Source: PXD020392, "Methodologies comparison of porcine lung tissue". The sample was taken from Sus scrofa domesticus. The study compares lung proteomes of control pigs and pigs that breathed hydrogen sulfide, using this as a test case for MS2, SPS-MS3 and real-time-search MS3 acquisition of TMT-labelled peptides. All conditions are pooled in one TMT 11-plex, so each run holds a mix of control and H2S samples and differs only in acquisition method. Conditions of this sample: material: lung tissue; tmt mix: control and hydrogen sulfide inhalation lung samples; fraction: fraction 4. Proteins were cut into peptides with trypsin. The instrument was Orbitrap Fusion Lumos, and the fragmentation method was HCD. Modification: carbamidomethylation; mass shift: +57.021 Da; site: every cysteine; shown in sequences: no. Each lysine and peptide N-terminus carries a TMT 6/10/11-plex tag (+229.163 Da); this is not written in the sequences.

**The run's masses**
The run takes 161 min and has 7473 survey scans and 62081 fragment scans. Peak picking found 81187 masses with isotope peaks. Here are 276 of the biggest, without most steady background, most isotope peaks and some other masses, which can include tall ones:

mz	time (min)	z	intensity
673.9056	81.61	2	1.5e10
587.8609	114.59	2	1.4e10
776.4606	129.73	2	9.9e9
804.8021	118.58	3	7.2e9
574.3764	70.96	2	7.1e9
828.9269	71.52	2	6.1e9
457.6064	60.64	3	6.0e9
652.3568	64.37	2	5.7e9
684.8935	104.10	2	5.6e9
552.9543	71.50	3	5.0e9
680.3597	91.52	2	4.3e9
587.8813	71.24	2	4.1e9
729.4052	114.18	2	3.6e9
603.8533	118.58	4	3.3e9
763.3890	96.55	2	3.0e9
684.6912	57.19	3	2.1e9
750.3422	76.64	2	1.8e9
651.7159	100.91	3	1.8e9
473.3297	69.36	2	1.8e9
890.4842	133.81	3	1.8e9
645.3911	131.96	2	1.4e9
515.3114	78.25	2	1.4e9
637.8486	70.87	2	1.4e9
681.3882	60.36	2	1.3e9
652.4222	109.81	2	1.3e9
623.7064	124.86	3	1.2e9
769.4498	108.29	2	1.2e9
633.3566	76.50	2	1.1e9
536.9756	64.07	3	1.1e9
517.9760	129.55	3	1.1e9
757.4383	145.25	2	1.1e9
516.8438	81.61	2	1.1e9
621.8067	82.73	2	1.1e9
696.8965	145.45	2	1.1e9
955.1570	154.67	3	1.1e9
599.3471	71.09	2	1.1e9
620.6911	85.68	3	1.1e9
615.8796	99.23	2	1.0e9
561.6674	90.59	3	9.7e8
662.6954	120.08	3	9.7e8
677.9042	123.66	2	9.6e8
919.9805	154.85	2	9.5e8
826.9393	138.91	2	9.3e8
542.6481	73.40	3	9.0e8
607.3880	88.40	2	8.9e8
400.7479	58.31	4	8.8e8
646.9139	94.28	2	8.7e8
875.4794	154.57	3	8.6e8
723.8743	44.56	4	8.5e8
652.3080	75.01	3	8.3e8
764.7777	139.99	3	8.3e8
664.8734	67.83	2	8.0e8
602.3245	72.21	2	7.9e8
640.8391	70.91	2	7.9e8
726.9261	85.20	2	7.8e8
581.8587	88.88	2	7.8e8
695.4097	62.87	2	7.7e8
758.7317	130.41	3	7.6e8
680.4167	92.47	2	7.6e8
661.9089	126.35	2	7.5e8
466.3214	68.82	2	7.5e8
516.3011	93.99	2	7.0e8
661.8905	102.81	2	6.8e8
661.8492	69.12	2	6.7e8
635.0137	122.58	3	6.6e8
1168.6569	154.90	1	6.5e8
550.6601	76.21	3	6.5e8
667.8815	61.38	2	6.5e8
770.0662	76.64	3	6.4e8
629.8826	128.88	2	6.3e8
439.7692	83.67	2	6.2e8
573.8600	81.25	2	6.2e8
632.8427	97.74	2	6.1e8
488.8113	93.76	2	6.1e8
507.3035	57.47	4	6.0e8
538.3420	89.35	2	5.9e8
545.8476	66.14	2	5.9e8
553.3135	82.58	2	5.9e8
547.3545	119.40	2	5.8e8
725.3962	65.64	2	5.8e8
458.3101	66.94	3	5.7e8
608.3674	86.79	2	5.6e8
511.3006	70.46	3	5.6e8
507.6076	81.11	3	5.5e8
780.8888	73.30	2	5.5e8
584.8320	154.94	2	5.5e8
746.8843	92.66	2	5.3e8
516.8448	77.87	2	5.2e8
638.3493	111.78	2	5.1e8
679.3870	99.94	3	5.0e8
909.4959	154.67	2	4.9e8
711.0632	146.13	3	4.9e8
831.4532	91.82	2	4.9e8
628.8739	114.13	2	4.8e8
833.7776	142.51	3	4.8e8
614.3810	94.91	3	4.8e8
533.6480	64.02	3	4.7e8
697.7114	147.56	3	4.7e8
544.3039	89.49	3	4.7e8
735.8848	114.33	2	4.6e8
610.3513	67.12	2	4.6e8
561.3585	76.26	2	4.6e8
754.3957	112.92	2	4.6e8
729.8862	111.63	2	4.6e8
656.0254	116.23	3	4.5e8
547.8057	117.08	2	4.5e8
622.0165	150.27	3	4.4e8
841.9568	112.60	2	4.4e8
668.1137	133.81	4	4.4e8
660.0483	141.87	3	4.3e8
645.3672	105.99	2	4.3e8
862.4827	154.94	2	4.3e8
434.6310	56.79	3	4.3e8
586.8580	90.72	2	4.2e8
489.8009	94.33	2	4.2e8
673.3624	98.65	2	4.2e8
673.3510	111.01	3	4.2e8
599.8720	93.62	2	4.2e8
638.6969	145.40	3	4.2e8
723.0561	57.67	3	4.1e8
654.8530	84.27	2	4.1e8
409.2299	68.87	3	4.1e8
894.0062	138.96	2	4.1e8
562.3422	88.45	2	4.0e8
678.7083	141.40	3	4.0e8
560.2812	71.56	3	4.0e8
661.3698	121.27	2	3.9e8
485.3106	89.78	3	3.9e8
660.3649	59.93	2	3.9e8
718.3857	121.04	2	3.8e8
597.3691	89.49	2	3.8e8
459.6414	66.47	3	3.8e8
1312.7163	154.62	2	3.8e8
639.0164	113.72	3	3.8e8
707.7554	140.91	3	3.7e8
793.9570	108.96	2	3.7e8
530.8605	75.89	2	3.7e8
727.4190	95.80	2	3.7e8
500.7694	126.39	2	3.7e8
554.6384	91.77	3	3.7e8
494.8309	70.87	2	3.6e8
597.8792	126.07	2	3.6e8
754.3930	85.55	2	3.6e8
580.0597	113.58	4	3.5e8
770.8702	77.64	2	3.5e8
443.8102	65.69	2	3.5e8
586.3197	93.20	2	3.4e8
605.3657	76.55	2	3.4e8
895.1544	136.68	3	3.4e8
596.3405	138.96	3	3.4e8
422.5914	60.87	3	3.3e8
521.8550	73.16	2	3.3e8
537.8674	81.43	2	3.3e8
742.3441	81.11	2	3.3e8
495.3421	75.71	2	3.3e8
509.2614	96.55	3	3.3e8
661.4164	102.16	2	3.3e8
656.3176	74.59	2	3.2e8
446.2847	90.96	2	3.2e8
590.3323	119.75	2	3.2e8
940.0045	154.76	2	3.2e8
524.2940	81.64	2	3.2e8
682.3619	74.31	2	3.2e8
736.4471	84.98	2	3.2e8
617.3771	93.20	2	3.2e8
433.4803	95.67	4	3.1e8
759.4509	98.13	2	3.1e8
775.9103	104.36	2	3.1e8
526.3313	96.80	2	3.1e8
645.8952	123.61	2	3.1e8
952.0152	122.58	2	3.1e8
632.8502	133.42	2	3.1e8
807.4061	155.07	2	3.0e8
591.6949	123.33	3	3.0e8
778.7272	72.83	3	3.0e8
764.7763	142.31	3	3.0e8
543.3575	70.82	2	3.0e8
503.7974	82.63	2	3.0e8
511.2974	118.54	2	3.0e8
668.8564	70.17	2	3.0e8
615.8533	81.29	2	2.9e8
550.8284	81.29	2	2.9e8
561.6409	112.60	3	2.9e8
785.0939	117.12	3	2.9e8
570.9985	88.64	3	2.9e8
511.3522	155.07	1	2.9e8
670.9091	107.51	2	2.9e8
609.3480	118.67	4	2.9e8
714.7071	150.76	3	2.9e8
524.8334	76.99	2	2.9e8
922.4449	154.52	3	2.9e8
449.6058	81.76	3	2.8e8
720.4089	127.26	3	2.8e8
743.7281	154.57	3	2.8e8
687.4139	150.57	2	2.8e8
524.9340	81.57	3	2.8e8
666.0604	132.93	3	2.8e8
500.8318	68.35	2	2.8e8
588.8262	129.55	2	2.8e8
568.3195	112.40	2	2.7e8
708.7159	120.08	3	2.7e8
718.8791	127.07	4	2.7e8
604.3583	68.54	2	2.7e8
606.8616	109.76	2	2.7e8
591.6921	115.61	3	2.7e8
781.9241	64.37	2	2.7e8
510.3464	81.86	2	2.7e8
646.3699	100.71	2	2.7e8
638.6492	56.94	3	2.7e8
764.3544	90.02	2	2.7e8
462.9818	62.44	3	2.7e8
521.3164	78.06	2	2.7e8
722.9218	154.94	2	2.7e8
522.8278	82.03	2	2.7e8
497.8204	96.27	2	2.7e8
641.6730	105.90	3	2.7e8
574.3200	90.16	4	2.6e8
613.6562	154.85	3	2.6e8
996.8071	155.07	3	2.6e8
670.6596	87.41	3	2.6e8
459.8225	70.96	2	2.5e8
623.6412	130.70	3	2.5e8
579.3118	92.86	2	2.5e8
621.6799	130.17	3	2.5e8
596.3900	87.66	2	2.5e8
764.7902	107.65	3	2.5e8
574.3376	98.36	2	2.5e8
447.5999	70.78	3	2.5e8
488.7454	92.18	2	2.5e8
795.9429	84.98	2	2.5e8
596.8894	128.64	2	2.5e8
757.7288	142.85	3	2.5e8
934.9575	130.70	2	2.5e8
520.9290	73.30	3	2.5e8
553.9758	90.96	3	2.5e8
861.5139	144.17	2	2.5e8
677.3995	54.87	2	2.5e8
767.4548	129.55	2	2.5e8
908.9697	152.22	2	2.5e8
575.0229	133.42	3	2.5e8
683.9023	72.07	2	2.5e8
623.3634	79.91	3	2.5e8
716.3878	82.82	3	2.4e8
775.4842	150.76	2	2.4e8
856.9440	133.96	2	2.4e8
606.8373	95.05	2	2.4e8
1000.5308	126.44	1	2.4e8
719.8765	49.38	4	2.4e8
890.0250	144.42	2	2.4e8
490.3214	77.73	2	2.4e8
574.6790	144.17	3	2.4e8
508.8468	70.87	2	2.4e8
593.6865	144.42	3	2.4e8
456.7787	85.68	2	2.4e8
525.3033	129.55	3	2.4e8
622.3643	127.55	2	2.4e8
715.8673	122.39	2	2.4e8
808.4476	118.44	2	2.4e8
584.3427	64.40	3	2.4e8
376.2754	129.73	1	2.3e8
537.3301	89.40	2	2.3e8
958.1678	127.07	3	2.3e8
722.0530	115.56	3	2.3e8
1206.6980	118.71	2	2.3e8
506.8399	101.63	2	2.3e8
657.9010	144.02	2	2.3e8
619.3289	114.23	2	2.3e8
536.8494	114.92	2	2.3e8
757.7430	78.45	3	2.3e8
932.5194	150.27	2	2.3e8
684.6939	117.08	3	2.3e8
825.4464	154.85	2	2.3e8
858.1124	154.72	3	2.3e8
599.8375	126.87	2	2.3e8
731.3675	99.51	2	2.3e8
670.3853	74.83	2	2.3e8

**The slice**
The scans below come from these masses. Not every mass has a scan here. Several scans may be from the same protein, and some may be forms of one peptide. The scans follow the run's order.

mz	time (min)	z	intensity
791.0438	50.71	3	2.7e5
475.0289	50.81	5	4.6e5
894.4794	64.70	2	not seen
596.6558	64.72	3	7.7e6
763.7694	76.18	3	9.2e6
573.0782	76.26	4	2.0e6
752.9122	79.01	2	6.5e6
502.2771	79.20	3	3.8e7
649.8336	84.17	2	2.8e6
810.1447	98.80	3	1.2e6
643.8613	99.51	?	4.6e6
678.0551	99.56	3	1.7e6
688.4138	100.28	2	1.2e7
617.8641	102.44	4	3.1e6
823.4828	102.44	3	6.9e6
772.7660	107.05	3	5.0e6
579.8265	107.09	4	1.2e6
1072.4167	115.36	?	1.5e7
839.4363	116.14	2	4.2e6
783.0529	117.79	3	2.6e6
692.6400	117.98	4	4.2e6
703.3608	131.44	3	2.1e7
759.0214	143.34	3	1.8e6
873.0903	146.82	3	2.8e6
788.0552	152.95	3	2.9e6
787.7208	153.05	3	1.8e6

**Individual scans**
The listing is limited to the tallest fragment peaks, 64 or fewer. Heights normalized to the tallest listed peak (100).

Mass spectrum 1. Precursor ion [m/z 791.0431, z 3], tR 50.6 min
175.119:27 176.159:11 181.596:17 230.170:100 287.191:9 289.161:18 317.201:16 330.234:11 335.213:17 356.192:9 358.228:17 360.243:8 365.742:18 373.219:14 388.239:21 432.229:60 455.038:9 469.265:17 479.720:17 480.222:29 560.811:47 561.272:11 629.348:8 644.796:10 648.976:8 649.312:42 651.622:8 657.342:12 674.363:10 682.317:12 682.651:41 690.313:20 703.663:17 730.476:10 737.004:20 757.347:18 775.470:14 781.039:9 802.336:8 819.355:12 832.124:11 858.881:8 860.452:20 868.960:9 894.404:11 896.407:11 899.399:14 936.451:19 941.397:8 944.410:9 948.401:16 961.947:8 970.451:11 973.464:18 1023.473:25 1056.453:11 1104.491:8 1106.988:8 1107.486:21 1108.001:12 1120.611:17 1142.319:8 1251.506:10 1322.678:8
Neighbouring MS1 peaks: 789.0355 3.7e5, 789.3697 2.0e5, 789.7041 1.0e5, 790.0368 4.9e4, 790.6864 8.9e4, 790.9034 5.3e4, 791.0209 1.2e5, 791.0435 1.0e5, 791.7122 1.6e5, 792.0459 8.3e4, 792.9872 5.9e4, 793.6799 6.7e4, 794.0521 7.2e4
Matches:
  SN(+0.98)EEEETSDSSSEKPTR - 99%
Protein: Supervillin (SVIL, A0A8D1RTJ4)
Identified fragments: 175.119 is y1 | 230.170 is tag ion | 317.201 is b1 | 356.192 is y3-17 | 365.742 is y4^2 | 373.219 is y3 | 432.229 is b2 | 560.811 is y8^2 | 561.272 is b3 | 690.313 is b4 | 730.476 is y4 | 802.336 is b5-17 | 819.355 is b5 | 948.401 is b6 | 970.451 is y15^2 | 1120.611 is y8 | 1251.506 is b9 | 1322.678 is y10

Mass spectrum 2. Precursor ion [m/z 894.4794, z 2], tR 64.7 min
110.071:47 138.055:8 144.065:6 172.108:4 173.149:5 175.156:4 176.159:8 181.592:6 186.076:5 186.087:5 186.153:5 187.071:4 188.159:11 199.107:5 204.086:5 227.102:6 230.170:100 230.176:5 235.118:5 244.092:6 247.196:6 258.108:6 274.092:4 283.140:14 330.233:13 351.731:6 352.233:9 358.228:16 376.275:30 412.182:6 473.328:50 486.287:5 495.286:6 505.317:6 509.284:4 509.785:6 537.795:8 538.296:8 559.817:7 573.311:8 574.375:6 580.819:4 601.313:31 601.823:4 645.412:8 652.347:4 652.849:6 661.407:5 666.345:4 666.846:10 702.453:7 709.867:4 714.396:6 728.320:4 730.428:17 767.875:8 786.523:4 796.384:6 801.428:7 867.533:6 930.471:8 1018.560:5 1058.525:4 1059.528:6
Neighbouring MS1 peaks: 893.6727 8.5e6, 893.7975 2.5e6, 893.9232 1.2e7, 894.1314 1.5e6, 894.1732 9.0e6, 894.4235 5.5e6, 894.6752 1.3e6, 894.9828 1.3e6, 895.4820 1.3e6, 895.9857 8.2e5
Matches:
  QQDLSEQPQEK - 99%
Protein: Supervillin (SVIL, A0A8D1RTJ4)
Identified fragments: 230.170 is tag ion | 330.233 is a1 | 358.228 is b1 | 376.275 is y1 | 486.287 is b2 | 505.317 is y2 | 601.313 is b3 | 714.396 is b4 | 730.428 is y4 | 801.428 is b5 | 930.471 is b6 | 1058.525 is b7

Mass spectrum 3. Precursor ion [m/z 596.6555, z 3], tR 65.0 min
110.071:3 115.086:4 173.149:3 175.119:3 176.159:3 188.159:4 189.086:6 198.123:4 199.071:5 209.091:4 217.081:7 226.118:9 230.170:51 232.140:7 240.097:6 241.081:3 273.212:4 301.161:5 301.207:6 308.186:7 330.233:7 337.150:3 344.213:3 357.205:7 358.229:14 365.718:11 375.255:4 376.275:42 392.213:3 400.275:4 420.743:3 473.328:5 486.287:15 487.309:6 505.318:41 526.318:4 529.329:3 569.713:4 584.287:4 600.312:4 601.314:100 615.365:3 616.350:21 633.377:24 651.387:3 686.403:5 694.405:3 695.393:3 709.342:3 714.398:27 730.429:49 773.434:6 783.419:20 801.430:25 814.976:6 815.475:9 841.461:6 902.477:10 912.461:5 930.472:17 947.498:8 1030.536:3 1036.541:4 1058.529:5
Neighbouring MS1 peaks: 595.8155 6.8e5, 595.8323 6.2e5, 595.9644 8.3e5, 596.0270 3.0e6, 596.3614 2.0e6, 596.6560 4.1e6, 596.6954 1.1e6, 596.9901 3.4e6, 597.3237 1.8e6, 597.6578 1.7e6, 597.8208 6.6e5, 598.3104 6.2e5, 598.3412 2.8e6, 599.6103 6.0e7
The same neutral mass as scan 2, at another charge and at about the same time. The peaks in common include scan 2's b3, b4, b5, b6, b7, y1, y2 and y4.
Matches:
  QQDLSEQPQEK - 99%
Protein: Supervillin (SVIL, A0A8D1RTJ4)
Identified fragments: 189.086 is SE-28 internal | 198.123 is QP-28 internal | 199.071 is SE-18 internal | 217.081 is SE internal | 226.118 is QP internal | 230.170 is tag ion | 308.186 is y3-18^2 | 330.233 is a1 | 357.205 is y4-17^2 | 358.229 is b1 | 365.718 is y4^2 | 376.275 is y1 | 420.743 is y5-18^2 | 486.287 is b2 | 487.309 is y2-18 | 505.318 is y2 | 584.287 is b3-17 | 601.314 is b3 | 615.365 is y3-18 | 616.350 is y3-17 | 633.377 is y3 | 686.403 is a4 | 714.398 is b4 | 730.429 is y4 | 773.434 is a5 | 783.419 is b5-18 | 801.430 is b5 | 841.461 is y5-17 | 902.477 is a6 | 912.461 is b6-18 | 930.472 is b6 | 1030.536 is a7 | 1058.529 is b7

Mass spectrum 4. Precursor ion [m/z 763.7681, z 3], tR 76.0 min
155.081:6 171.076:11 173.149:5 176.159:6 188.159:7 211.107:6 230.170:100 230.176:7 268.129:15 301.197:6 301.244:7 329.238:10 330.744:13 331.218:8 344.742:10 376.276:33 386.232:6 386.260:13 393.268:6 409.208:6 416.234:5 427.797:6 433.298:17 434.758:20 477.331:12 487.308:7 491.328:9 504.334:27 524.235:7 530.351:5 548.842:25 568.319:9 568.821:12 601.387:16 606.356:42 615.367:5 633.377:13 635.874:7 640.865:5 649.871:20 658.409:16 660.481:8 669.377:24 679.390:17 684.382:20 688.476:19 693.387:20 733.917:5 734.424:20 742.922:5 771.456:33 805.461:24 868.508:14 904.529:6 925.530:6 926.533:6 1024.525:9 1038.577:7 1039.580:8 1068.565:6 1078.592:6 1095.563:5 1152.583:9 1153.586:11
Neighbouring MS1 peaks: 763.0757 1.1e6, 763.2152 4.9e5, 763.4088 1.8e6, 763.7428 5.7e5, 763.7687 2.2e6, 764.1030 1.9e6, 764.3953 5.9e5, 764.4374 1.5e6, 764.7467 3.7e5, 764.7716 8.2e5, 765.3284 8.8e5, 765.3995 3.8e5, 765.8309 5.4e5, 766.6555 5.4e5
Matches:
  TKPPVDDSSVATEQK - 99%
Protein: Supervillin (SVIL, A0A8D1RTJ4)
Identified fragments: 230.170 is tag ion | 331.218 is b1 | 344.742 is b2^2 | 376.276 is y1 | 393.268 is b3^2 | 409.208 is PPVD internal | 487.308 is y2-17 | 491.328 is b5^2 | 504.334 is y2 | 524.235 is PPVDD internal | 548.842 is b6^2 | 606.356 is b7^2 | 615.367 is y3-18 | 633.377 is y3 | 640.865 is b8-18^2 | 649.871 is b8^2 | 660.481 is a2 | 684.382 is b9-18^2 | 688.476 is b2 | 693.387 is b9^2 | 733.917 is b10-18^2 | 734.424 is y4 | 742.922 is b10^2 | 805.461 is y5 | 904.529 is y6 | 1078.592 is y8

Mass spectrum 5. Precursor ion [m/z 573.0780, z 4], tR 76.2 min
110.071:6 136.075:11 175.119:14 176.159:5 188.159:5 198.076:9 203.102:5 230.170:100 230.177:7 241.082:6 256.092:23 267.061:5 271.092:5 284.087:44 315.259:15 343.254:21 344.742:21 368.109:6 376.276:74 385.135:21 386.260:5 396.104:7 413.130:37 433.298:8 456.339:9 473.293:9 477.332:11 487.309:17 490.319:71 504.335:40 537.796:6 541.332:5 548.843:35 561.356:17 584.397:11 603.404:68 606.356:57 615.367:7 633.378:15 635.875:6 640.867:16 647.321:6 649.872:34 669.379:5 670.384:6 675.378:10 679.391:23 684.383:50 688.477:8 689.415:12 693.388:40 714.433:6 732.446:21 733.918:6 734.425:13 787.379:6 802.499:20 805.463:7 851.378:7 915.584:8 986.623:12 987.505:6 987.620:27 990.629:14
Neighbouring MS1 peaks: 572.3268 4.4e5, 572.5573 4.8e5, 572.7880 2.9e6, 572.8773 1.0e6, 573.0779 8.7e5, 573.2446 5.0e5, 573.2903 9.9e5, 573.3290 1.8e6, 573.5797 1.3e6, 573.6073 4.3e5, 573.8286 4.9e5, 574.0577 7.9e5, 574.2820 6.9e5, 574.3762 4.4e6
The same neutral mass as scan 4, at another charge and at about the same time. Recurring here: that scan's b7^2, b8^2, b9^2, y1, y2, y3, y4 and y5.
Matches:
  TKPPVDDSSVATEQK - 99%
Protein: Supervillin (SVIL, A0A8D1RTJ4)
Identified fragments: 230.170 is tag ion | 344.742 is b2^2 | 376.276 is y1 | 487.309 is y2-17 | 504.335 is y2 | 548.843 is b6^2 | 606.356 is b7^2 | 615.367 is y3-18 | 633.378 is y3 | 640.867 is b8-18^2 | 649.872 is b8^2 | 684.383 is b9-18^2 | 688.477 is b2 | 693.388 is b9^2 | 733.918 is b10-18^2 | 734.425 is y4 | 805.463 is y5
Looks chimeric with: ILQGGAK, 2+, precursor 572.88. Ions: 456.339 is b2 | 561.356 is y4 | 584.397 is b3 | 689.415 is y5 | 802.499 is y6

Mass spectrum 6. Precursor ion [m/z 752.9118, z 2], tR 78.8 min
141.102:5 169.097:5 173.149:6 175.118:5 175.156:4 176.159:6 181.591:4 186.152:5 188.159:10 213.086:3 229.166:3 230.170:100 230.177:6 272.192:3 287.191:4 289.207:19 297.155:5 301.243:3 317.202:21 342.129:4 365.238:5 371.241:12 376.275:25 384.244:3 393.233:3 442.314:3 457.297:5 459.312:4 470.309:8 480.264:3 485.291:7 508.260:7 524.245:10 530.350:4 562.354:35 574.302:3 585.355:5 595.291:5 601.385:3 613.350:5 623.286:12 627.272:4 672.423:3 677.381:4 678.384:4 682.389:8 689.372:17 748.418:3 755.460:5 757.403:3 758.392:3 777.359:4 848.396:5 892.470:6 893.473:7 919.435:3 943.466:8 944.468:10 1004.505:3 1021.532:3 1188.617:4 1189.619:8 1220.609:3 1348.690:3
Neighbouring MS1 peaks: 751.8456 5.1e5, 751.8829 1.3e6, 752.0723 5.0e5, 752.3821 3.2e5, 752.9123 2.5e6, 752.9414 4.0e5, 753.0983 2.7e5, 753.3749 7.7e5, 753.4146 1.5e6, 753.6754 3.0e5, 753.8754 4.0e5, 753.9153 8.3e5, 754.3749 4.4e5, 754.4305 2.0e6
Matches:
  SPAQGSADWK - 99%
Protein: Supervillin (SVIL, A0A8D1RTJ4)
Identified fragments: 230.170 is tag ion | 289.207 is a1 | 297.155 is PAQ internal | 317.202 is b1 | 376.275 is y1 | 457.297 is a3 | 485.291 is b3 | 562.354 is y2 | 585.355 is a4 | 613.350 is b4 | 677.381 is y3 | 748.418 is y4 | 757.403 is b6 | 892.470 is y6 | 943.466 is b8 | 1188.617 is y9

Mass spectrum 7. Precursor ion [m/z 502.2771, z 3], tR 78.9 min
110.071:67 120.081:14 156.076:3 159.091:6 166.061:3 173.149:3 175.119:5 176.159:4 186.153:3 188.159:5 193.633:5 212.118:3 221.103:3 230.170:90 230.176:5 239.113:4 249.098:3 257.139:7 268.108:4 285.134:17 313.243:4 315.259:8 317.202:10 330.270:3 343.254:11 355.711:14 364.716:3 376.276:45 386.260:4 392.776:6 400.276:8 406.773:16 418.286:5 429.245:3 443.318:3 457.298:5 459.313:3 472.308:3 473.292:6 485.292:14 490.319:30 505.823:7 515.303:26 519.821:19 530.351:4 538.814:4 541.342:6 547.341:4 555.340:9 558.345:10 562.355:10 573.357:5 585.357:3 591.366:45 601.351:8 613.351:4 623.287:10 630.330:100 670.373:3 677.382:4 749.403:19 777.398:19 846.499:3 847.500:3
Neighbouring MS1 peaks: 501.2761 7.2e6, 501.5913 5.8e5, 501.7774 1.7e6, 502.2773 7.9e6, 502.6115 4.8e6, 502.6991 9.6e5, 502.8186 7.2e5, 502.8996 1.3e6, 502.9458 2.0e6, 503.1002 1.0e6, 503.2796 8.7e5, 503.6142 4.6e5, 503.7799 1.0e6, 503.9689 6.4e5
The same neutral mass as scan 6, at another charge and at about the same time. The peaks in common include scan 6's b1, b3, b4, y1, y2 and y3.
Matches:
  SPAQGSADWK - 90%
Protein: Supervillin (SVIL, A0A8D1RTJ4)
Identified fragments: 159.091 is Imm-W | 230.170 is tag ion | 317.202 is b1 | 376.276 is y1 | 386.260 is a2 | 457.298 is a3 | 485.292 is b3 | 562.355 is y2 | 585.357 is a4 | 613.351 is b4 | 670.373 is b5 | 677.382 is y3

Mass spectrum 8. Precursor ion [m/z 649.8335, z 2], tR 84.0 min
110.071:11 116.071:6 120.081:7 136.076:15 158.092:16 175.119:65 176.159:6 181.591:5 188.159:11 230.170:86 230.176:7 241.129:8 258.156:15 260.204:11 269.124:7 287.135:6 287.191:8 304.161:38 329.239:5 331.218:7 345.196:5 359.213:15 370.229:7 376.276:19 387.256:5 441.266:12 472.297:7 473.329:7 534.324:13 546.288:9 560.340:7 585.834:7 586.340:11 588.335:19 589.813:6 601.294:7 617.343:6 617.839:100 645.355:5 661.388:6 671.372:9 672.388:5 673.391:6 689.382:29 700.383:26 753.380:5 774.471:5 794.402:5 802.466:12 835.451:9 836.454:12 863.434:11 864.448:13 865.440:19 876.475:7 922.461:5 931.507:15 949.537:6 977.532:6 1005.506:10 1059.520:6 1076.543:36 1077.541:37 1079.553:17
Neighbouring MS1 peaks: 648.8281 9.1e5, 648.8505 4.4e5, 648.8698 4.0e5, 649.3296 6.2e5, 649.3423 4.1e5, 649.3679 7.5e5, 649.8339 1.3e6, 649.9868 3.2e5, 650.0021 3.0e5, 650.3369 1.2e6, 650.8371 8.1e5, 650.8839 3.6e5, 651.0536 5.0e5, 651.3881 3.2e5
Matches:
  GM(+15.99)AFTLEER - 99%
Protein: Malic enzyme (A0A8D0P6J2)
Identified fragments: 120.081 is Imm-F | 158.092 is y1-17 | 175.119 is y1 | 230.170 is tag ion | 287.135 is y2-17 | 287.191 is b1 | 304.161 is y2 | 370.229 is b2-64 | 441.266 is b3-64 | 546.288 is y4 | 588.335 is b4-64 | 617.839 is precursor-64^2 | 689.382 is b5-64 | 753.380 is b5 | 794.402 is y6 | 802.466 is b6-64 | 865.440 is y7 | 931.507 is b7-64

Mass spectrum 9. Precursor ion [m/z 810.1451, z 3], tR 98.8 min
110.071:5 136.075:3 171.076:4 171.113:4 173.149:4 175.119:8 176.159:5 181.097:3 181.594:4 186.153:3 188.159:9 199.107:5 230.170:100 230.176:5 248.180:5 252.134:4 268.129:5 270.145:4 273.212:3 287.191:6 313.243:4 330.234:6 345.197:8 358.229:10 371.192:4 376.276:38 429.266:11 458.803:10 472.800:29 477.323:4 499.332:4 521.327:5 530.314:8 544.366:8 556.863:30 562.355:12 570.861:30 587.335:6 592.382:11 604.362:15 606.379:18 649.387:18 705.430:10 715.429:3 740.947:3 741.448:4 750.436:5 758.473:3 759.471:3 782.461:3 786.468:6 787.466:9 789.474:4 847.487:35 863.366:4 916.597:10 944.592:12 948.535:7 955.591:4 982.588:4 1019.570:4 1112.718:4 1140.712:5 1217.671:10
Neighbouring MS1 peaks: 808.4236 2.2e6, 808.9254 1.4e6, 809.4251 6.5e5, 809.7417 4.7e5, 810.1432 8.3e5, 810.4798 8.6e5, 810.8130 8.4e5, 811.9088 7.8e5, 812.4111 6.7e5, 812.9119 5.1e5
Matches:
  GAATGKPVAPTATPTSWK - 99%
Protein: Supervillin (SVIL, A0A8D1RTJ4)
Identified fragments: 171.113 is VA internal | 181.097 is PT-18 internal | 199.107 is PT internal | 230.170 is tag ion | 252.134 is APT-18 internal | 270.145 is APT internal | 287.191 is b1 | 330.234 is a2 | 358.229 is b2 | 371.192 is PTAT internal | 376.276 is y1 | 429.266 is b3 | 472.800 is b6^2 | 521.327 is b7^2 | 530.314 is b4 | 562.355 is y2 | 570.861 is b8^2 | 587.335 is b5 | 606.379 is b9^2 | 649.387 is y3 | 705.430 is b11^2 | 740.947 is b12^2 | 741.448 is b12^2+i | 750.436 is y4 | 782.461 is b13-18^2 | 847.487 is y5 | 916.597 is a6 | 944.592 is b6 | 948.535 is y6 | 1019.570 is y7 | 1112.718 is a8 | 1140.712 is b8 | 1217.671 is y9

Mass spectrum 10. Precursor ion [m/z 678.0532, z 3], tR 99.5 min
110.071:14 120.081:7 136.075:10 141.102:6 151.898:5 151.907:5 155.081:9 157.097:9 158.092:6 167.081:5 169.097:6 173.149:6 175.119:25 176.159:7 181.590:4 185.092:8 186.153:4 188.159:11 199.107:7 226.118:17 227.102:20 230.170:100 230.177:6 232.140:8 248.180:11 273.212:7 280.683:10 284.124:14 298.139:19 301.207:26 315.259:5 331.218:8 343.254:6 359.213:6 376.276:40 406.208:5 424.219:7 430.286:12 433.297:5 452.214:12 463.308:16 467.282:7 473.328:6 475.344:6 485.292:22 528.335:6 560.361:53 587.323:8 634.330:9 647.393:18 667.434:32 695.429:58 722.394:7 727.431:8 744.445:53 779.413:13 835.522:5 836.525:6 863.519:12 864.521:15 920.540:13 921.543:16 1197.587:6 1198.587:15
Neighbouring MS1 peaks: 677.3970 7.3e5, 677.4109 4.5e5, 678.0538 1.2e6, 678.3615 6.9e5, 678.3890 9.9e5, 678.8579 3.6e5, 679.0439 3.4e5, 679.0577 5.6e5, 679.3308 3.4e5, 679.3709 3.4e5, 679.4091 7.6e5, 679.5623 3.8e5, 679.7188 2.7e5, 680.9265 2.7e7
Matches:
  APSPLPAGPEAAPSPSK - 99%
Protein: Scavenger receptor class F member 2 (SCARF2, A0A8D1UJA8)
Identified fragments: 226.118 is PAG internal | 230.170 is tag ion | 273.212 is a1 | 280.683 is y3^2 | 284.124 is GPE internal | 298.139 is PEA internal | 301.207 is b1 | 376.276 is y1 | 452.214 is PAGPE internal | 463.308 is y2 | 467.282 is b3-18 | 485.292 is b3 | 560.361 is y3 | 647.393 is y4 | 667.434 is a5 | 695.429 is b5 | 744.445 is y5 | 835.522 is a7 | 863.519 is b7 | 920.540 is b8

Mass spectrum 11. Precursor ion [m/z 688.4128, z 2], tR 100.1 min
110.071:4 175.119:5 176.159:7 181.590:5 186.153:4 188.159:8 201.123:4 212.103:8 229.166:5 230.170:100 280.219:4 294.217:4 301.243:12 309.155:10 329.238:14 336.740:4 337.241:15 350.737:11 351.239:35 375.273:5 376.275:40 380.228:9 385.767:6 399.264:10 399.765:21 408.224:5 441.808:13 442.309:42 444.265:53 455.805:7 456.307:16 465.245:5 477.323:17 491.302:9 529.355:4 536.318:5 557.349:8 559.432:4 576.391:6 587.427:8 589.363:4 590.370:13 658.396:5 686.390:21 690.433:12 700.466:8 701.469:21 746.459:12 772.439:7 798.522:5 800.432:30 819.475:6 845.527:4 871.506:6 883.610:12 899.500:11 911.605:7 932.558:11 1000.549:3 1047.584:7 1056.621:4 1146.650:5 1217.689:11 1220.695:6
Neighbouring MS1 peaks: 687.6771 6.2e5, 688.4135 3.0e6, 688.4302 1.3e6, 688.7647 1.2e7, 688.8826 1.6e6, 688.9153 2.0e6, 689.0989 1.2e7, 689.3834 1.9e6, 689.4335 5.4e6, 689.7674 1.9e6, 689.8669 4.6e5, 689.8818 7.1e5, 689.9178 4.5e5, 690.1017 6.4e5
Matches:
  VDIENVTK - 99%
Protein: Supervillin (SVIL, A0A8D1RTJ4)
Identified fragments: 230.170 is tag ion | 301.243 is a1 | 329.238 is b1 | 376.275 is y1 | 444.265 is b2 | 477.323 is y2 | 529.355 is a3 | 557.349 is b3 | 576.391 is y3 | 658.396 is a4 | 686.390 is b4 | 690.433 is y4 | 772.439 is a5 | 800.432 is b5 | 819.475 is y5 | 871.506 is a6 | 899.500 is b6 | 932.558 is y6 | 1000.549 is b7 | 1047.584 is y7
Looks chimeric with: KNPLPPNVGVVDK, 3+, precursor 688.76. Ions: 491.302 is y2 | 590.370 is y3 | 701.469 is b2 | 746.459 is y5 | 798.522 is b3 | 845.527 is y6 | 911.605 is b4 | 1056.621 is y8

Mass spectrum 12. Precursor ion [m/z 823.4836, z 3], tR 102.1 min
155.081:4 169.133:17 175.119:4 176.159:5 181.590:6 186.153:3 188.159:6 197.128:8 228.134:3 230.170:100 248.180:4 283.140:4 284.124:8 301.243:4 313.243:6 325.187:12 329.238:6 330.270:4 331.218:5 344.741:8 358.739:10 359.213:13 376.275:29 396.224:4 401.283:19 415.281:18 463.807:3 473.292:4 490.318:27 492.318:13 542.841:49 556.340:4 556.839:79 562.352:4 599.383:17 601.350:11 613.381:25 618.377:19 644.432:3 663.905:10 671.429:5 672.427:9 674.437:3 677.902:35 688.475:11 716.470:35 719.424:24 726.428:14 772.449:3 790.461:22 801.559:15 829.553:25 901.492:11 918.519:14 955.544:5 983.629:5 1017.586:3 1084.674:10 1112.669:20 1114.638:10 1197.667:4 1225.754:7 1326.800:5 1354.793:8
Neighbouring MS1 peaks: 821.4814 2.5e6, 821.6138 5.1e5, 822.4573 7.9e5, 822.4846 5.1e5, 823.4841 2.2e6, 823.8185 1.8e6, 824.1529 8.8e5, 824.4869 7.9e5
Matches:
  EKLPGELEPVQATQNK - 99%
Protein: Eukaryotic translation initiation factor 3 subunit G (EIF3G, A0A8D0WAP2)
Identified fragments: 155.081 is PG internal | 169.133 is PV-28 internal | 197.128 is PV internal | 228.134 is VQ internal | 230.170 is tag ion | 284.124 is PGE internal | 325.187 is PVQ internal | 331.218 is a1 | 358.739 is b2^2 | 359.213 is b1 | 376.275 is y1 | 396.224 is PVQA internal | 415.281 is b3^2 | 463.807 is b4^2 | 473.292 is y2-17 | 490.318 is y2 | 492.318 is b5^2 | 556.839 is b6^2 | 601.350 is y3-17 | 613.381 is b7^2 | 618.377 is y3 | 677.902 is b8^2 | 688.475 is a2 | 716.470 is b2 | 719.424 is y4 | 726.428 is b9^2 | 772.449 is y5-18 | 790.461 is y5 | 801.559 is a3 | 829.553 is b3 | 901.492 is y6-17 | 918.519 is y6 | 983.629 is b5 | 1017.586 is y7 | 1084.674 is a6 | 1112.669 is b6 | 1114.638 is y8 | 1225.754 is b7 | 1326.800 is a8 | 1354.793 is b8

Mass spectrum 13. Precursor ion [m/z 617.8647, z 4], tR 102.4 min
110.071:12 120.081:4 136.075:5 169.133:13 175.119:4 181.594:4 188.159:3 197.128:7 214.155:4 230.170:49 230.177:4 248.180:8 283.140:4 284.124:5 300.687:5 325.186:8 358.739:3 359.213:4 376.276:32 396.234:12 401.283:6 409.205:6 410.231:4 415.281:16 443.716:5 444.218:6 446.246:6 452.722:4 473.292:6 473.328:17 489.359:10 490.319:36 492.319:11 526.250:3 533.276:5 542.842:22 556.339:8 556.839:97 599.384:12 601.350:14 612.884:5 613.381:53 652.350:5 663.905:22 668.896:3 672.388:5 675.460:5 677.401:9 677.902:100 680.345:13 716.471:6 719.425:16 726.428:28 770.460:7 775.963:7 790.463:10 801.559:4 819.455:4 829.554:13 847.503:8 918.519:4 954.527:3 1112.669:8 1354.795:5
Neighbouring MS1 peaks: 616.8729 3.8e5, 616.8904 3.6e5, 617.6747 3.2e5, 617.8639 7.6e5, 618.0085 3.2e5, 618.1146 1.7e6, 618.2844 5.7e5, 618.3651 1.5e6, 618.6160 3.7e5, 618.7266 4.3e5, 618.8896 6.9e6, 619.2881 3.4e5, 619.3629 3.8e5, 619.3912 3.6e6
Same neutral mass as scan 12, in a different charge state and at about the same time. The peaks in common include scan 12's b8, b8^2, b9^2, y1, y2, y4, y5 and y6.
Matches:
  EKLPGELEPVQATQNK - 99%
Protein: Eukaryotic translation initiation factor 3 subunit G (EIF3G, A0A8D0WAP2)
Identified fragments: 169.133 is PV-28 internal | 197.128 is PV internal | 230.170 is tag ion | 284.124 is PGE internal | 325.186 is PVQ internal | 358.739 is b2^2 | 359.213 is b1 | 376.276 is y1 | 415.281 is b3^2 | 473.292 is y2-17 | 490.319 is y2 | 492.319 is b5^2 | 526.250 is PGELE internal | 556.839 is b6^2 | 601.350 is y3-17 | 613.381 is b7^2 | 668.896 is b8-18^2 | 677.902 is b8^2 | 716.471 is b2 | 719.425 is y4 | 726.428 is b9^2 | 775.963 is b10^2 | 790.463 is y5 | 801.559 is a3 | 829.554 is b3 | 918.519 is y6 | 1112.669 is b6 | 1354.795 is b8

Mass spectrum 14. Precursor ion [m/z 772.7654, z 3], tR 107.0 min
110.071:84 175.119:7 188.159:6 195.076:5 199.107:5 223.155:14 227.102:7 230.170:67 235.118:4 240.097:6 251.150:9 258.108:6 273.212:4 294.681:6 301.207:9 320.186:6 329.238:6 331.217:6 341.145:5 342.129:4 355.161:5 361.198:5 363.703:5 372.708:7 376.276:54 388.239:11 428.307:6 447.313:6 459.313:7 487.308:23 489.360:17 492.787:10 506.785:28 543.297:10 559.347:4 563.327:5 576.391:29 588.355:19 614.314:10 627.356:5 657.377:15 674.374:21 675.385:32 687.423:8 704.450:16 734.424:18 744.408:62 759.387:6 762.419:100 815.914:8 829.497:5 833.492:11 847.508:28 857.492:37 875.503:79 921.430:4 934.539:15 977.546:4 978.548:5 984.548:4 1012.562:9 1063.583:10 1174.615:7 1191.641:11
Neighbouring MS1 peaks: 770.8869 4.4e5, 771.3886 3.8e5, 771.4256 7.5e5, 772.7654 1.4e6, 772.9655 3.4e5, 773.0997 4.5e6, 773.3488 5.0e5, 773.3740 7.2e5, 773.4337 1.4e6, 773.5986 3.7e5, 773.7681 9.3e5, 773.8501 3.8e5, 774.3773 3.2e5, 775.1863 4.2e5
Matches:
  ASVTSSLHIQETEQSLK - 99%
Protein: Supervillin (SVIL, A0A8D1RTJ4)
Identified fragments: 110.071 is Imm-H | 223.155 is LH-28 internal | 230.170 is tag ion | 240.097 is QE-18 internal | 251.150 is LH internal | 258.108 is QE internal | 273.212 is a1 | 301.207 is b1 | 376.276 is y1 | 388.239 is b2 | 459.313 is a3 | 487.308 is b3 | 489.360 is y2 | 506.785 is b8^2 | 563.327 is b9^2 | 576.391 is y3 | 588.355 is b4 | 627.356 is b10^2 | 657.377 is b5-18 | 675.385 is b5 | 687.423 is y4-17 | 704.450 is y4 | 734.424 is a6 | 744.408 is b6-18 | 762.419 is b6 | 833.492 is y5 | 847.508 is a7 | 857.492 is b7-18 | 875.503 is b7 | 934.539 is y6 | 1012.562 is b8 | 1063.583 is y7 | 1174.615 is y8-17 | 1191.641 is y8

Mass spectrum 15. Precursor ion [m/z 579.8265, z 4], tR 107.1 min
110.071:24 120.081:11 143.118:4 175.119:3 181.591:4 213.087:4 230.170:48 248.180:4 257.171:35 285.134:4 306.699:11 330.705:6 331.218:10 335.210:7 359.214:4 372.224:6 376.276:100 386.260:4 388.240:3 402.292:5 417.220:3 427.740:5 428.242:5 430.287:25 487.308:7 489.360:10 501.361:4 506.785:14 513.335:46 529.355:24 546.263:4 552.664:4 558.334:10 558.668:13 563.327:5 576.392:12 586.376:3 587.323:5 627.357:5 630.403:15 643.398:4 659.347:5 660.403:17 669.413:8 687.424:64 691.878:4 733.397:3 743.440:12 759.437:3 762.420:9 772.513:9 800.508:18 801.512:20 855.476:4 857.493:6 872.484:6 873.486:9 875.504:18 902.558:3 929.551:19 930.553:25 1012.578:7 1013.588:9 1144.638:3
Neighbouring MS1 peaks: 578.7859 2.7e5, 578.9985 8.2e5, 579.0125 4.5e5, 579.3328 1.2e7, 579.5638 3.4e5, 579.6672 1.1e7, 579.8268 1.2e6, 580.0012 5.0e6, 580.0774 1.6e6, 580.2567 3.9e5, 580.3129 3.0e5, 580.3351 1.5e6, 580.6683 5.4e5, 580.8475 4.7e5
Same neutral mass as scan 14, in a different charge state and at about the same time. The peaks in common include scan 14's b6, b7, b8^2, b9^2, b10^2, y1, y2 and y3.
Matches:
  ASVTSSLHIQETEQSLK - 99%
Protein: Supervillin (SVIL, A0A8D1RTJ4)
Identified fragments: 110.071 is Imm-H | 230.170 is tag ion | 376.276 is y1 | 388.240 is b2 | 487.308 is b3 | 489.360 is y2 | 506.785 is b8^2 | 563.327 is b9^2 | 576.392 is y3 | 587.323 is y8-18^2 | 627.357 is b10^2 | 687.424 is y4-17 | 691.878 is b11^2 | 733.397 is b12-18^2 | 762.420 is b6 | 857.493 is b7-18 | 875.504 is b7
Looks chimeric with: TVVTGIEM(+15.99)FHK, 3+, precursor 579.33. Ions: 430.287 is b2 | 513.335 is y2 | 529.355 is b3 | 630.403 is b4 | 660.403 is y3 | 800.508 is b6 | 929.551 is b7

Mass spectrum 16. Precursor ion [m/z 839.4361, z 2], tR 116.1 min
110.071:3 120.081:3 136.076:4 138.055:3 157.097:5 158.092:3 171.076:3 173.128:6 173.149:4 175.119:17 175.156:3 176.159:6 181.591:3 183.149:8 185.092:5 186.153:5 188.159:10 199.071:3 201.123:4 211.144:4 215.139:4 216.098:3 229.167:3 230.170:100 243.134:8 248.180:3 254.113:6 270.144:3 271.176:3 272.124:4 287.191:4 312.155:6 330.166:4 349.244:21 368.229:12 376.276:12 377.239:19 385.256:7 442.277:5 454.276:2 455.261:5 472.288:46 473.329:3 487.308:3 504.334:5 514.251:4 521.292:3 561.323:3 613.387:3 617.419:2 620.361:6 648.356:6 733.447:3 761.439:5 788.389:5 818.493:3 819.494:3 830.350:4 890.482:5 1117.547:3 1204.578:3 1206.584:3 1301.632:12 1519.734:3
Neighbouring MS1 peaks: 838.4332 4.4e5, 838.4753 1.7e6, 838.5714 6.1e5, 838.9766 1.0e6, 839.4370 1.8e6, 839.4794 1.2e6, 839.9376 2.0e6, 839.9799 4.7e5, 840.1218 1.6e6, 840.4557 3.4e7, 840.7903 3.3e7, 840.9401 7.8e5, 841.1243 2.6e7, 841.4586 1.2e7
Matches:
  FPSSLENSDSPIR - 99%
Protein: Supervillin (SVIL, A0A8D1RTJ4)
Identified fragments: 120.081 is Imm-F | 158.092 is y1-17 | 175.119 is y1 | 230.170 is tag ion | 254.113 is PSS-18 internal | 271.176 is y2-17 | 272.124 is PSS internal | 312.155 is SLE-18 internal | 330.166 is SLE internal | 349.244 is a1 | 368.229 is y3-17 | 377.239 is b1 | 385.256 is y3 | 454.276 is y4-18 | 455.261 is y4-17 | 472.288 is y4 | 514.251 is PSSLE internal | 561.323 is b3 | 620.361 is a4 | 648.356 is b4 | 733.447 is a5 | 761.439 is b5 | 788.389 is y7 | 890.482 is b6 | 1117.547 is y10 | 1204.578 is y11 | 1206.584 is b9 | 1301.632 is y12

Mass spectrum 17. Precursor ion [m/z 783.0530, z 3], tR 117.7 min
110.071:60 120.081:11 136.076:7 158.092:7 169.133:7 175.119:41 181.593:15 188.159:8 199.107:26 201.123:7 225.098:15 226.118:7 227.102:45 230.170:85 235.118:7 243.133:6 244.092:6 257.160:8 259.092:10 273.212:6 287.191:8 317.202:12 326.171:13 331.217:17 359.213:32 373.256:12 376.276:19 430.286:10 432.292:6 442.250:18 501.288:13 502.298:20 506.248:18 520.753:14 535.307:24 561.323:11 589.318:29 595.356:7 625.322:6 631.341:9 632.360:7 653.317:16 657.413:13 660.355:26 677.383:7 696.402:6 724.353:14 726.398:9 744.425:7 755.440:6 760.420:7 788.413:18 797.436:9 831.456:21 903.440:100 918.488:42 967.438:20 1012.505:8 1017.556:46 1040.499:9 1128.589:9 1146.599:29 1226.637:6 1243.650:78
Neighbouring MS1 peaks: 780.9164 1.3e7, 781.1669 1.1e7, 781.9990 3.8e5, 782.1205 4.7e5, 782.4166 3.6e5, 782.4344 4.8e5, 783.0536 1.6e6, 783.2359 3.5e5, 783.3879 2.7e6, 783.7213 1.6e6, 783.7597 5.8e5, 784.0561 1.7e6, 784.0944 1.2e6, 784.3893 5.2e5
Matches:
  EM(+15.99)FAQDHPEVSSLEEVVR - 99%
Protein: Malic enzyme (A0A8D0P6J2)
Identified fragments: 110.071 is Imm-H | 120.081 is Imm-F | 158.092 is y1-17 | 175.119 is y1 | 199.107 is PE-28 internal | 201.123 is SL internal | 227.102 is PE internal | 230.170 is tag ion | 235.118 is HP internal | 243.133 is LE internal | 244.092 is QD internal | 257.160 is y2-17 | 259.092 is EE internal | 326.171 is PEV internal | 331.217 is a1 | 359.213 is b1 | 373.256 is y3 | 442.250 is b2-64 | 502.298 is y4 | 506.248 is b2 | 589.318 is b3-64 | 625.322 is a3 | 631.341 is y5 | 653.317 is b3 | 660.355 is b4-64 | 724.353 is b4 | 744.425 is y6 | 788.413 is b5-64 | 831.456 is y7 | 903.440 is b6-64 | 918.488 is y8 | 967.438 is b6 | 1017.556 is y9 | 1040.499 is b7-64 | 1128.589 is y10-18 | 1146.599 is y10 | 1243.650 is y11

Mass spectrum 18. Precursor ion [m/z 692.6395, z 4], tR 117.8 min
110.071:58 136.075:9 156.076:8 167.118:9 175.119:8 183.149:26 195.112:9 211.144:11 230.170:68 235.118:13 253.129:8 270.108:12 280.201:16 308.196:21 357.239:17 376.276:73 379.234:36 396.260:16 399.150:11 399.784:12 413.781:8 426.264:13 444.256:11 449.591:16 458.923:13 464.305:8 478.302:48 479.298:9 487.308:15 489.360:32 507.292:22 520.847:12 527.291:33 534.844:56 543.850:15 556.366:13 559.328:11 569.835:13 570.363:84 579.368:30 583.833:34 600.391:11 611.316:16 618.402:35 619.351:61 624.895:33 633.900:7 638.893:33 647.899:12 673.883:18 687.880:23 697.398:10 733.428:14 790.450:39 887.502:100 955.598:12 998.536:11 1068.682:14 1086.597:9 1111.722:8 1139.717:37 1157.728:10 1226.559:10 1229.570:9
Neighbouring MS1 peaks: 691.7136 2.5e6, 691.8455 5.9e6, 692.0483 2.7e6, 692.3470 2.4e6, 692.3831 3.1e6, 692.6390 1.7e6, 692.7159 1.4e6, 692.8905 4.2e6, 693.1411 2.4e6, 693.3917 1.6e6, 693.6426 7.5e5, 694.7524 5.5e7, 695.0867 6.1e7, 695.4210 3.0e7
Matches:
  KGS(+79.97)LELAHPPIAQPGDELK - 98%
Protein: Supervillin (SVIL, A0A8D1RTJ4)
Identified fragments: 110.071 is Imm-H | 167.118 is PP-28 internal | 183.149 is PI-28 internal | 195.112 is PP internal | 211.144 is PI internal | 230.170 is tag ion | 235.118 is HP internal | 270.108 is PGD internal | 308.196 is PPI internal | 357.239 is b3-98^2 | 376.276 is y1 | 379.234 is PPIA internal | 399.150 is PGDE internal | 413.781 is b4-98^2 | 444.256 is y6^2 | 458.923 is b8^3 | 478.302 is b5-98^2 | 489.360 is y2 | 507.292 is PPIAQ internal | 527.291 is b5^2 | 534.844 is b6-98^2 | 570.363 is b7-98^2 | 583.833 is b6^2 | 600.391 is y3-18 | 618.402 is y3 | 619.351 is b7^2 | 638.893 is b8-98^2 | 687.880 is b8^2 | 697.398 is y11^2 | 733.428 is y4 | 790.450 is y5 | 887.502 is y6 | 955.598 is b5-98 | 998.536 is y7-17 | 1068.682 is b6-98 | 1086.597 is y8 | 1139.717 is b7-98

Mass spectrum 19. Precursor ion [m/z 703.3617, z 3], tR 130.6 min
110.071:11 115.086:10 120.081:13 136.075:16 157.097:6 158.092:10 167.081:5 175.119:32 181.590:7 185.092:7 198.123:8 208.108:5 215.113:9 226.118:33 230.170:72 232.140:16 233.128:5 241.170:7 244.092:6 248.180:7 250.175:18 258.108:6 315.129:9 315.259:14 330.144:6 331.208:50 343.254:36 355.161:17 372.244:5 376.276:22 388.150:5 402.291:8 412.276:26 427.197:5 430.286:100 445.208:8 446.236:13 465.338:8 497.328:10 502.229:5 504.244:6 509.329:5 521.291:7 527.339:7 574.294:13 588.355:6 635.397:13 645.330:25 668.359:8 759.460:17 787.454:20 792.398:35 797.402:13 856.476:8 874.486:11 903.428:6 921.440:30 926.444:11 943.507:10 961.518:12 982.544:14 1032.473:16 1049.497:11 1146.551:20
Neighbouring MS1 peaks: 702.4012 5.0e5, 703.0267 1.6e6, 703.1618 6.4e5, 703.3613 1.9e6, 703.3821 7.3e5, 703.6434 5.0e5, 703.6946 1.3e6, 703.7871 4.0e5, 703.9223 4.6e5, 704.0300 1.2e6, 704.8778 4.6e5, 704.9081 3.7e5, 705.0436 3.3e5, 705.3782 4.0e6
Matches:
  LSPPYSSPQEFAQDVGR as its M+1 isotope - 90%
Protein: Transcription intermediary factor 1-beta (TRIM28, A0A8D1AHL9)
Identified fragments: 120.081 is Imm-F | 136.075 is Imm-Y | 157.097 is VG internal | 158.092 is y1-17 | 167.081 is SP-18 internal | 175.119 is y1 | 185.092 is SP internal | 198.123 is PQ-28 internal | 215.113 is y2-17 | 226.118 is PQ internal | 230.170 is tag ion | 232.140 is y2 | 244.092 is QD internal | 258.108 is QE internal | 315.129 is AQD internal | 315.259 is a1 | 331.208 is y3 | 343.254 is b1 | 355.161 is PQE internal | 402.291 is a2 | 412.276 is b2-18 | 430.286 is b2 | 445.208 is SPPY internal | 446.236 is y4 | 502.229 is PQEF internal | 509.329 is b3-18 | 527.339 is b3 | 574.294 is y5 | 645.330 is y6 | 759.460 is a5 | 787.454 is b5 | 792.398 is y7 | 856.476 is b6-18 | 874.486 is b6 | 903.428 is y8-18 | 921.440 is y8 | 943.507 is b7-18 | 961.518 is b7 | 1032.473 is y9-17 | 1049.497 is y9 | 1146.551 is y10

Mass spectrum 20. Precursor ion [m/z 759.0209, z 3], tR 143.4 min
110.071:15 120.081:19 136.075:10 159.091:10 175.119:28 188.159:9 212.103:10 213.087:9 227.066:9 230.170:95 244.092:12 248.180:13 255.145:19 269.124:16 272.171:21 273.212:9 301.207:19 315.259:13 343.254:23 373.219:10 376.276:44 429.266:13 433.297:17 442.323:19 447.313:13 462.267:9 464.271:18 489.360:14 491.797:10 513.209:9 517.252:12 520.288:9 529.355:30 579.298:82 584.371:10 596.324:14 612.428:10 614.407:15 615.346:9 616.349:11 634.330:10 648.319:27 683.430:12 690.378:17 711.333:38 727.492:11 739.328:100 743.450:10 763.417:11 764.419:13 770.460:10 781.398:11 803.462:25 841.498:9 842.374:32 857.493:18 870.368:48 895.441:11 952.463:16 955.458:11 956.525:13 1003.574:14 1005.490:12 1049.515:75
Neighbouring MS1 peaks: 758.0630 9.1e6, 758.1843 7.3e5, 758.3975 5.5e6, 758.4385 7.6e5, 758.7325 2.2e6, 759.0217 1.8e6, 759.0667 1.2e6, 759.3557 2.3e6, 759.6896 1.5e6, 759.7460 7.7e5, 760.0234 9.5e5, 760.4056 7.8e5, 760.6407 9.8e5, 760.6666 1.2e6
Matches:
  AYDCMLQDPGNFNFTPR - 99%
Protein: Supervillin (SVIL, A0A8D1RTJ4)
Identified fragments: 120.081 is Imm-F | 136.075 is Imm-Y | 175.119 is y1 | 230.170 is tag ion | 255.145 is y2-17 | 269.124 is PGN internal | 272.171 is y2 | 273.212 is a1 | 301.207 is b1 | 373.219 is y3 | 464.271 is b2 | 520.288 is y4 | 579.298 is b3 | 634.330 is y5 | 711.333 is a4 | 739.328 is b4 | 781.398 is y6 | 842.374 is a5 | 870.368 is b5 | 895.441 is y7 | 952.463 is y8 | 1049.515 is y9

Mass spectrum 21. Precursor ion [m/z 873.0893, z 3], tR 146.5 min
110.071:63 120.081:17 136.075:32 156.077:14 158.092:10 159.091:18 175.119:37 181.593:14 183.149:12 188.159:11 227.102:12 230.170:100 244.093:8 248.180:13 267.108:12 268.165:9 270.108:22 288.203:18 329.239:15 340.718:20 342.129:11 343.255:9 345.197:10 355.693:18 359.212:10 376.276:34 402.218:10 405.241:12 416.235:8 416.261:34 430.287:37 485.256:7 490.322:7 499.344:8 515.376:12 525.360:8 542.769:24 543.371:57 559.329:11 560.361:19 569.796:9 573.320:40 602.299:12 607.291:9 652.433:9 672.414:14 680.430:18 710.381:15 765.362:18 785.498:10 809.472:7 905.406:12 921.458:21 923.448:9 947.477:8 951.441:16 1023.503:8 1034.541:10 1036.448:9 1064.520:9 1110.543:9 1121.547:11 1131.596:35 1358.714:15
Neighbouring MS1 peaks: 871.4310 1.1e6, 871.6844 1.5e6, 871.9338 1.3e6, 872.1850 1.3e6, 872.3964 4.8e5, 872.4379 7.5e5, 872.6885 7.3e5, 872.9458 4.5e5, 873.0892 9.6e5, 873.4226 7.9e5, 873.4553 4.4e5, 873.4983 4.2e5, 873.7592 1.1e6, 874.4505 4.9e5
Matches:
  VTIHECDEGSEPLGFWDALGR - 99%
Protein: Supervillin (SVIL, A0A8D1RTJ4)
Identified fragments: 110.071 is Imm-H | 120.081 is Imm-F | 158.092 is y1-17 | 159.091 is Imm-W | 175.119 is y1 | 227.102 is EP internal | 230.170 is tag ion | 267.108 is HE internal | 268.165 is PLG internal | 329.239 is b1 | 340.718 is b4^2 | 405.241 is b5^2 | 416.261 is y4 | 430.287 is b2 | 485.256 is b6^2 | 515.376 is a3 | 525.360 is b3-18 | 542.769 is b7^2 | 543.371 is b3 | 607.291 is b8^2 | 652.433 is a4 | 680.430 is b4 | 809.472 is b5 | 921.458 is y8 | 1034.541 is y9 | 1131.596 is y10

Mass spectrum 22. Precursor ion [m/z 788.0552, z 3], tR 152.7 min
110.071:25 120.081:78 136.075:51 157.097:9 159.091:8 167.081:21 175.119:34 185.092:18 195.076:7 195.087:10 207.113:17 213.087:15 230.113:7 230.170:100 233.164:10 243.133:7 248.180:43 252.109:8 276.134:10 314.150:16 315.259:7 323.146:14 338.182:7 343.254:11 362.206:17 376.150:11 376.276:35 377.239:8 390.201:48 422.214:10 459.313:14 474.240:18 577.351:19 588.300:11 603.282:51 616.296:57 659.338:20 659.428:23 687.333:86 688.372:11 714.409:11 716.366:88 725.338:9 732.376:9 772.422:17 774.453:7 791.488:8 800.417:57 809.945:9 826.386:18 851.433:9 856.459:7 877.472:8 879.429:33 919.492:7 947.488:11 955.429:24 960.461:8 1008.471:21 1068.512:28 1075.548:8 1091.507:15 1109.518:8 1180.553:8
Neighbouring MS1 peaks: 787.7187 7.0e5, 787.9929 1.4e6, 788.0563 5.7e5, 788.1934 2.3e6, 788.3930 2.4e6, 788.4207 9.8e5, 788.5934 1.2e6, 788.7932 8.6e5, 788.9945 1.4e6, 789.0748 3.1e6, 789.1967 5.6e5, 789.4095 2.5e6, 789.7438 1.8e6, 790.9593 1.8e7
Matches:
  EDELYETAIIETNCIYR as its M+1 isotope - 99%
Protein: Supervillin (SVIL, A0A8D1RTJ4)
Identified fragments: 136.075 is Imm-Y | 175.119 is y1 | 230.170 is tag ion | 338.182 is y2 | 474.240 is b2 | 603.282 is b3 | 688.372 is a4 | 716.366 is b4 | 725.338 is y5 | 826.386 is y6 | 851.433 is a5 | 879.429 is b5 | 955.429 is y7 | 1008.471 is b6 | 1068.512 is y8 | 1091.507 is b7-18 | 1109.518 is b7 | 1180.553 is b8

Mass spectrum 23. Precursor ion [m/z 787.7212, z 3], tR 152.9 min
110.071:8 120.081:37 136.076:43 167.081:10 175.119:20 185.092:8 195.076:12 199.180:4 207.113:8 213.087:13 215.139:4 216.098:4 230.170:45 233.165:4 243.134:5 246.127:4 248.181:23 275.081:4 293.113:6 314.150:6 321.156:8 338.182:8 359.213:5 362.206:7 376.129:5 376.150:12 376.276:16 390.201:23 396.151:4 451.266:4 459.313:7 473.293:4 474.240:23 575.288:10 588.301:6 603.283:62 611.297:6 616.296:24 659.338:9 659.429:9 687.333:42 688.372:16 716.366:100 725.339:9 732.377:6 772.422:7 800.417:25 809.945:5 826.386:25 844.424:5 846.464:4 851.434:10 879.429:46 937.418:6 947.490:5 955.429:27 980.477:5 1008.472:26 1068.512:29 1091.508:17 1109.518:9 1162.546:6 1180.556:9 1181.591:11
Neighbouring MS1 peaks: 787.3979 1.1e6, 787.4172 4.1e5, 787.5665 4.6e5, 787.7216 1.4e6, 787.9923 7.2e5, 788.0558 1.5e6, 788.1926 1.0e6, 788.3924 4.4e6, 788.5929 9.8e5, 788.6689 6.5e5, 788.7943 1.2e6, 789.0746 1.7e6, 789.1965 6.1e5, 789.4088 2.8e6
Matches:
  EDELYETAIIETNCIYR - 99%
Protein: Supervillin (SVIL, A0A8D1RTJ4)
Identified fragments: 136.076 is Imm-Y | 175.119 is y1 | 215.139 is EL-28 internal | 216.098 is TN internal | 230.170 is tag ion | 243.134 is EL internal | 275.081 is NC internal | 293.113 is YE internal | 321.156 is y2-17 | 338.182 is y2 | 359.213 is b1 | 376.129 is TNC internal | 451.266 is y3 | 474.240 is b2 | 575.288 is a3 | 603.283 is b3 | 611.297 is y4 | 688.372 is a4 | 716.366 is b4 | 725.339 is y5 | 826.386 is y6 | 851.434 is a5 | 879.429 is b5 | 937.418 is y7-18 | 955.429 is y7 | 980.477 is a6 | 1008.472 is b6 | 1068.512 is y8 | 1091.508 is b7-18 | 1109.518 is b7 | 1162.546 is b8-18 | 1180.556 is b8 | 1181.591 is y9

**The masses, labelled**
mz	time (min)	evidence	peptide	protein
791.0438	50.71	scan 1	SN(+0.98)EEEETSDSSSEKPTR	SVIL
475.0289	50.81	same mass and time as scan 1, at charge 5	SN(+0.98)EEEETSDSSSEKPTR	SVIL
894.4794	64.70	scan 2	QQDLSEQPQEK	SVIL
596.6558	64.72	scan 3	QQDLSEQPQEK	SVIL
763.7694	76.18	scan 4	TKPPVDDSSVATEQK	SVIL
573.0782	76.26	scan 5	TKPPVDDSSVATEQK	SVIL
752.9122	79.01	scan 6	SPAQGSADWK	SVIL
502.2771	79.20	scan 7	SPAQGSADWK	SVIL
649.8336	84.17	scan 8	GM(+15.99)AFTLEER	Malic enzyme (A0A8D0P6J2)
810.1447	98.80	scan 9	GAATGKPVAPTATPTSWK	SVIL
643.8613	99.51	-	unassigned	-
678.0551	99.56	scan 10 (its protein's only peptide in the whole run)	APSPLPAGPEAAPSPSK	SCARF2 (rests on one peptide)
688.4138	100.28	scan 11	VDIENVTK	SVIL
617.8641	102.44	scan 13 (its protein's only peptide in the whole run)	EKLPGELEPVQATQNK	EIF3G (rests on one peptide)
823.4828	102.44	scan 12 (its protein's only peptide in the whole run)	EKLPGELEPVQATQNK	EIF3G (rests on one peptide)
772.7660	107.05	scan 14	ASVTSSLHIQETEQSLK	SVIL
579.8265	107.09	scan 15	ASVTSSLHIQETEQSLK	SVIL
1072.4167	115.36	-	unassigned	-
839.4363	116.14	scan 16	FPSSLENSDSPIR	SVIL
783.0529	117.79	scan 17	EM(+15.99)FAQDHPEVSSLEEVVR	Malic enzyme (A0A8D0P6J2)
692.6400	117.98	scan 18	KGS(+79.97)LELAHPPIAQPGDELK	SVIL
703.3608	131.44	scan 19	LSPPYSSPQEFAQDVGR as its M+1 isotope	TRIM28
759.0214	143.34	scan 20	AYDCMLQDPGNFNFTPR	SVIL
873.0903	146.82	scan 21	VTIHECDEGSEPLGFWDALGR	SVIL
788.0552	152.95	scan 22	EDELYETAIIETNCIYR as its M+1 isotope	SVIL
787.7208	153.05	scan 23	EDELYETAIIETNCIYR	SVIL

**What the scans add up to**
- Scans 1, 2, 3, 4, 5, 6, 7, 9, 11, 14, 15, 16, 18, 20, 21, 22 and 23: 12 peptides of Supervillin (SVIL, A0A8D1RTJ4). These scans cover residues 127-143, 905-932, 1008-1026, 1033-1042, 1051-1058, 1077-1105, 1165-1181, 1578-1594, 1989-2009 and 2014-2030 of its 2242 residues.
- Scans 8 and 17: 2 peptides of Malic enzyme (A0A8D0P6J2). These scans cover residues 91-99 and 416-433 of its 633 residues.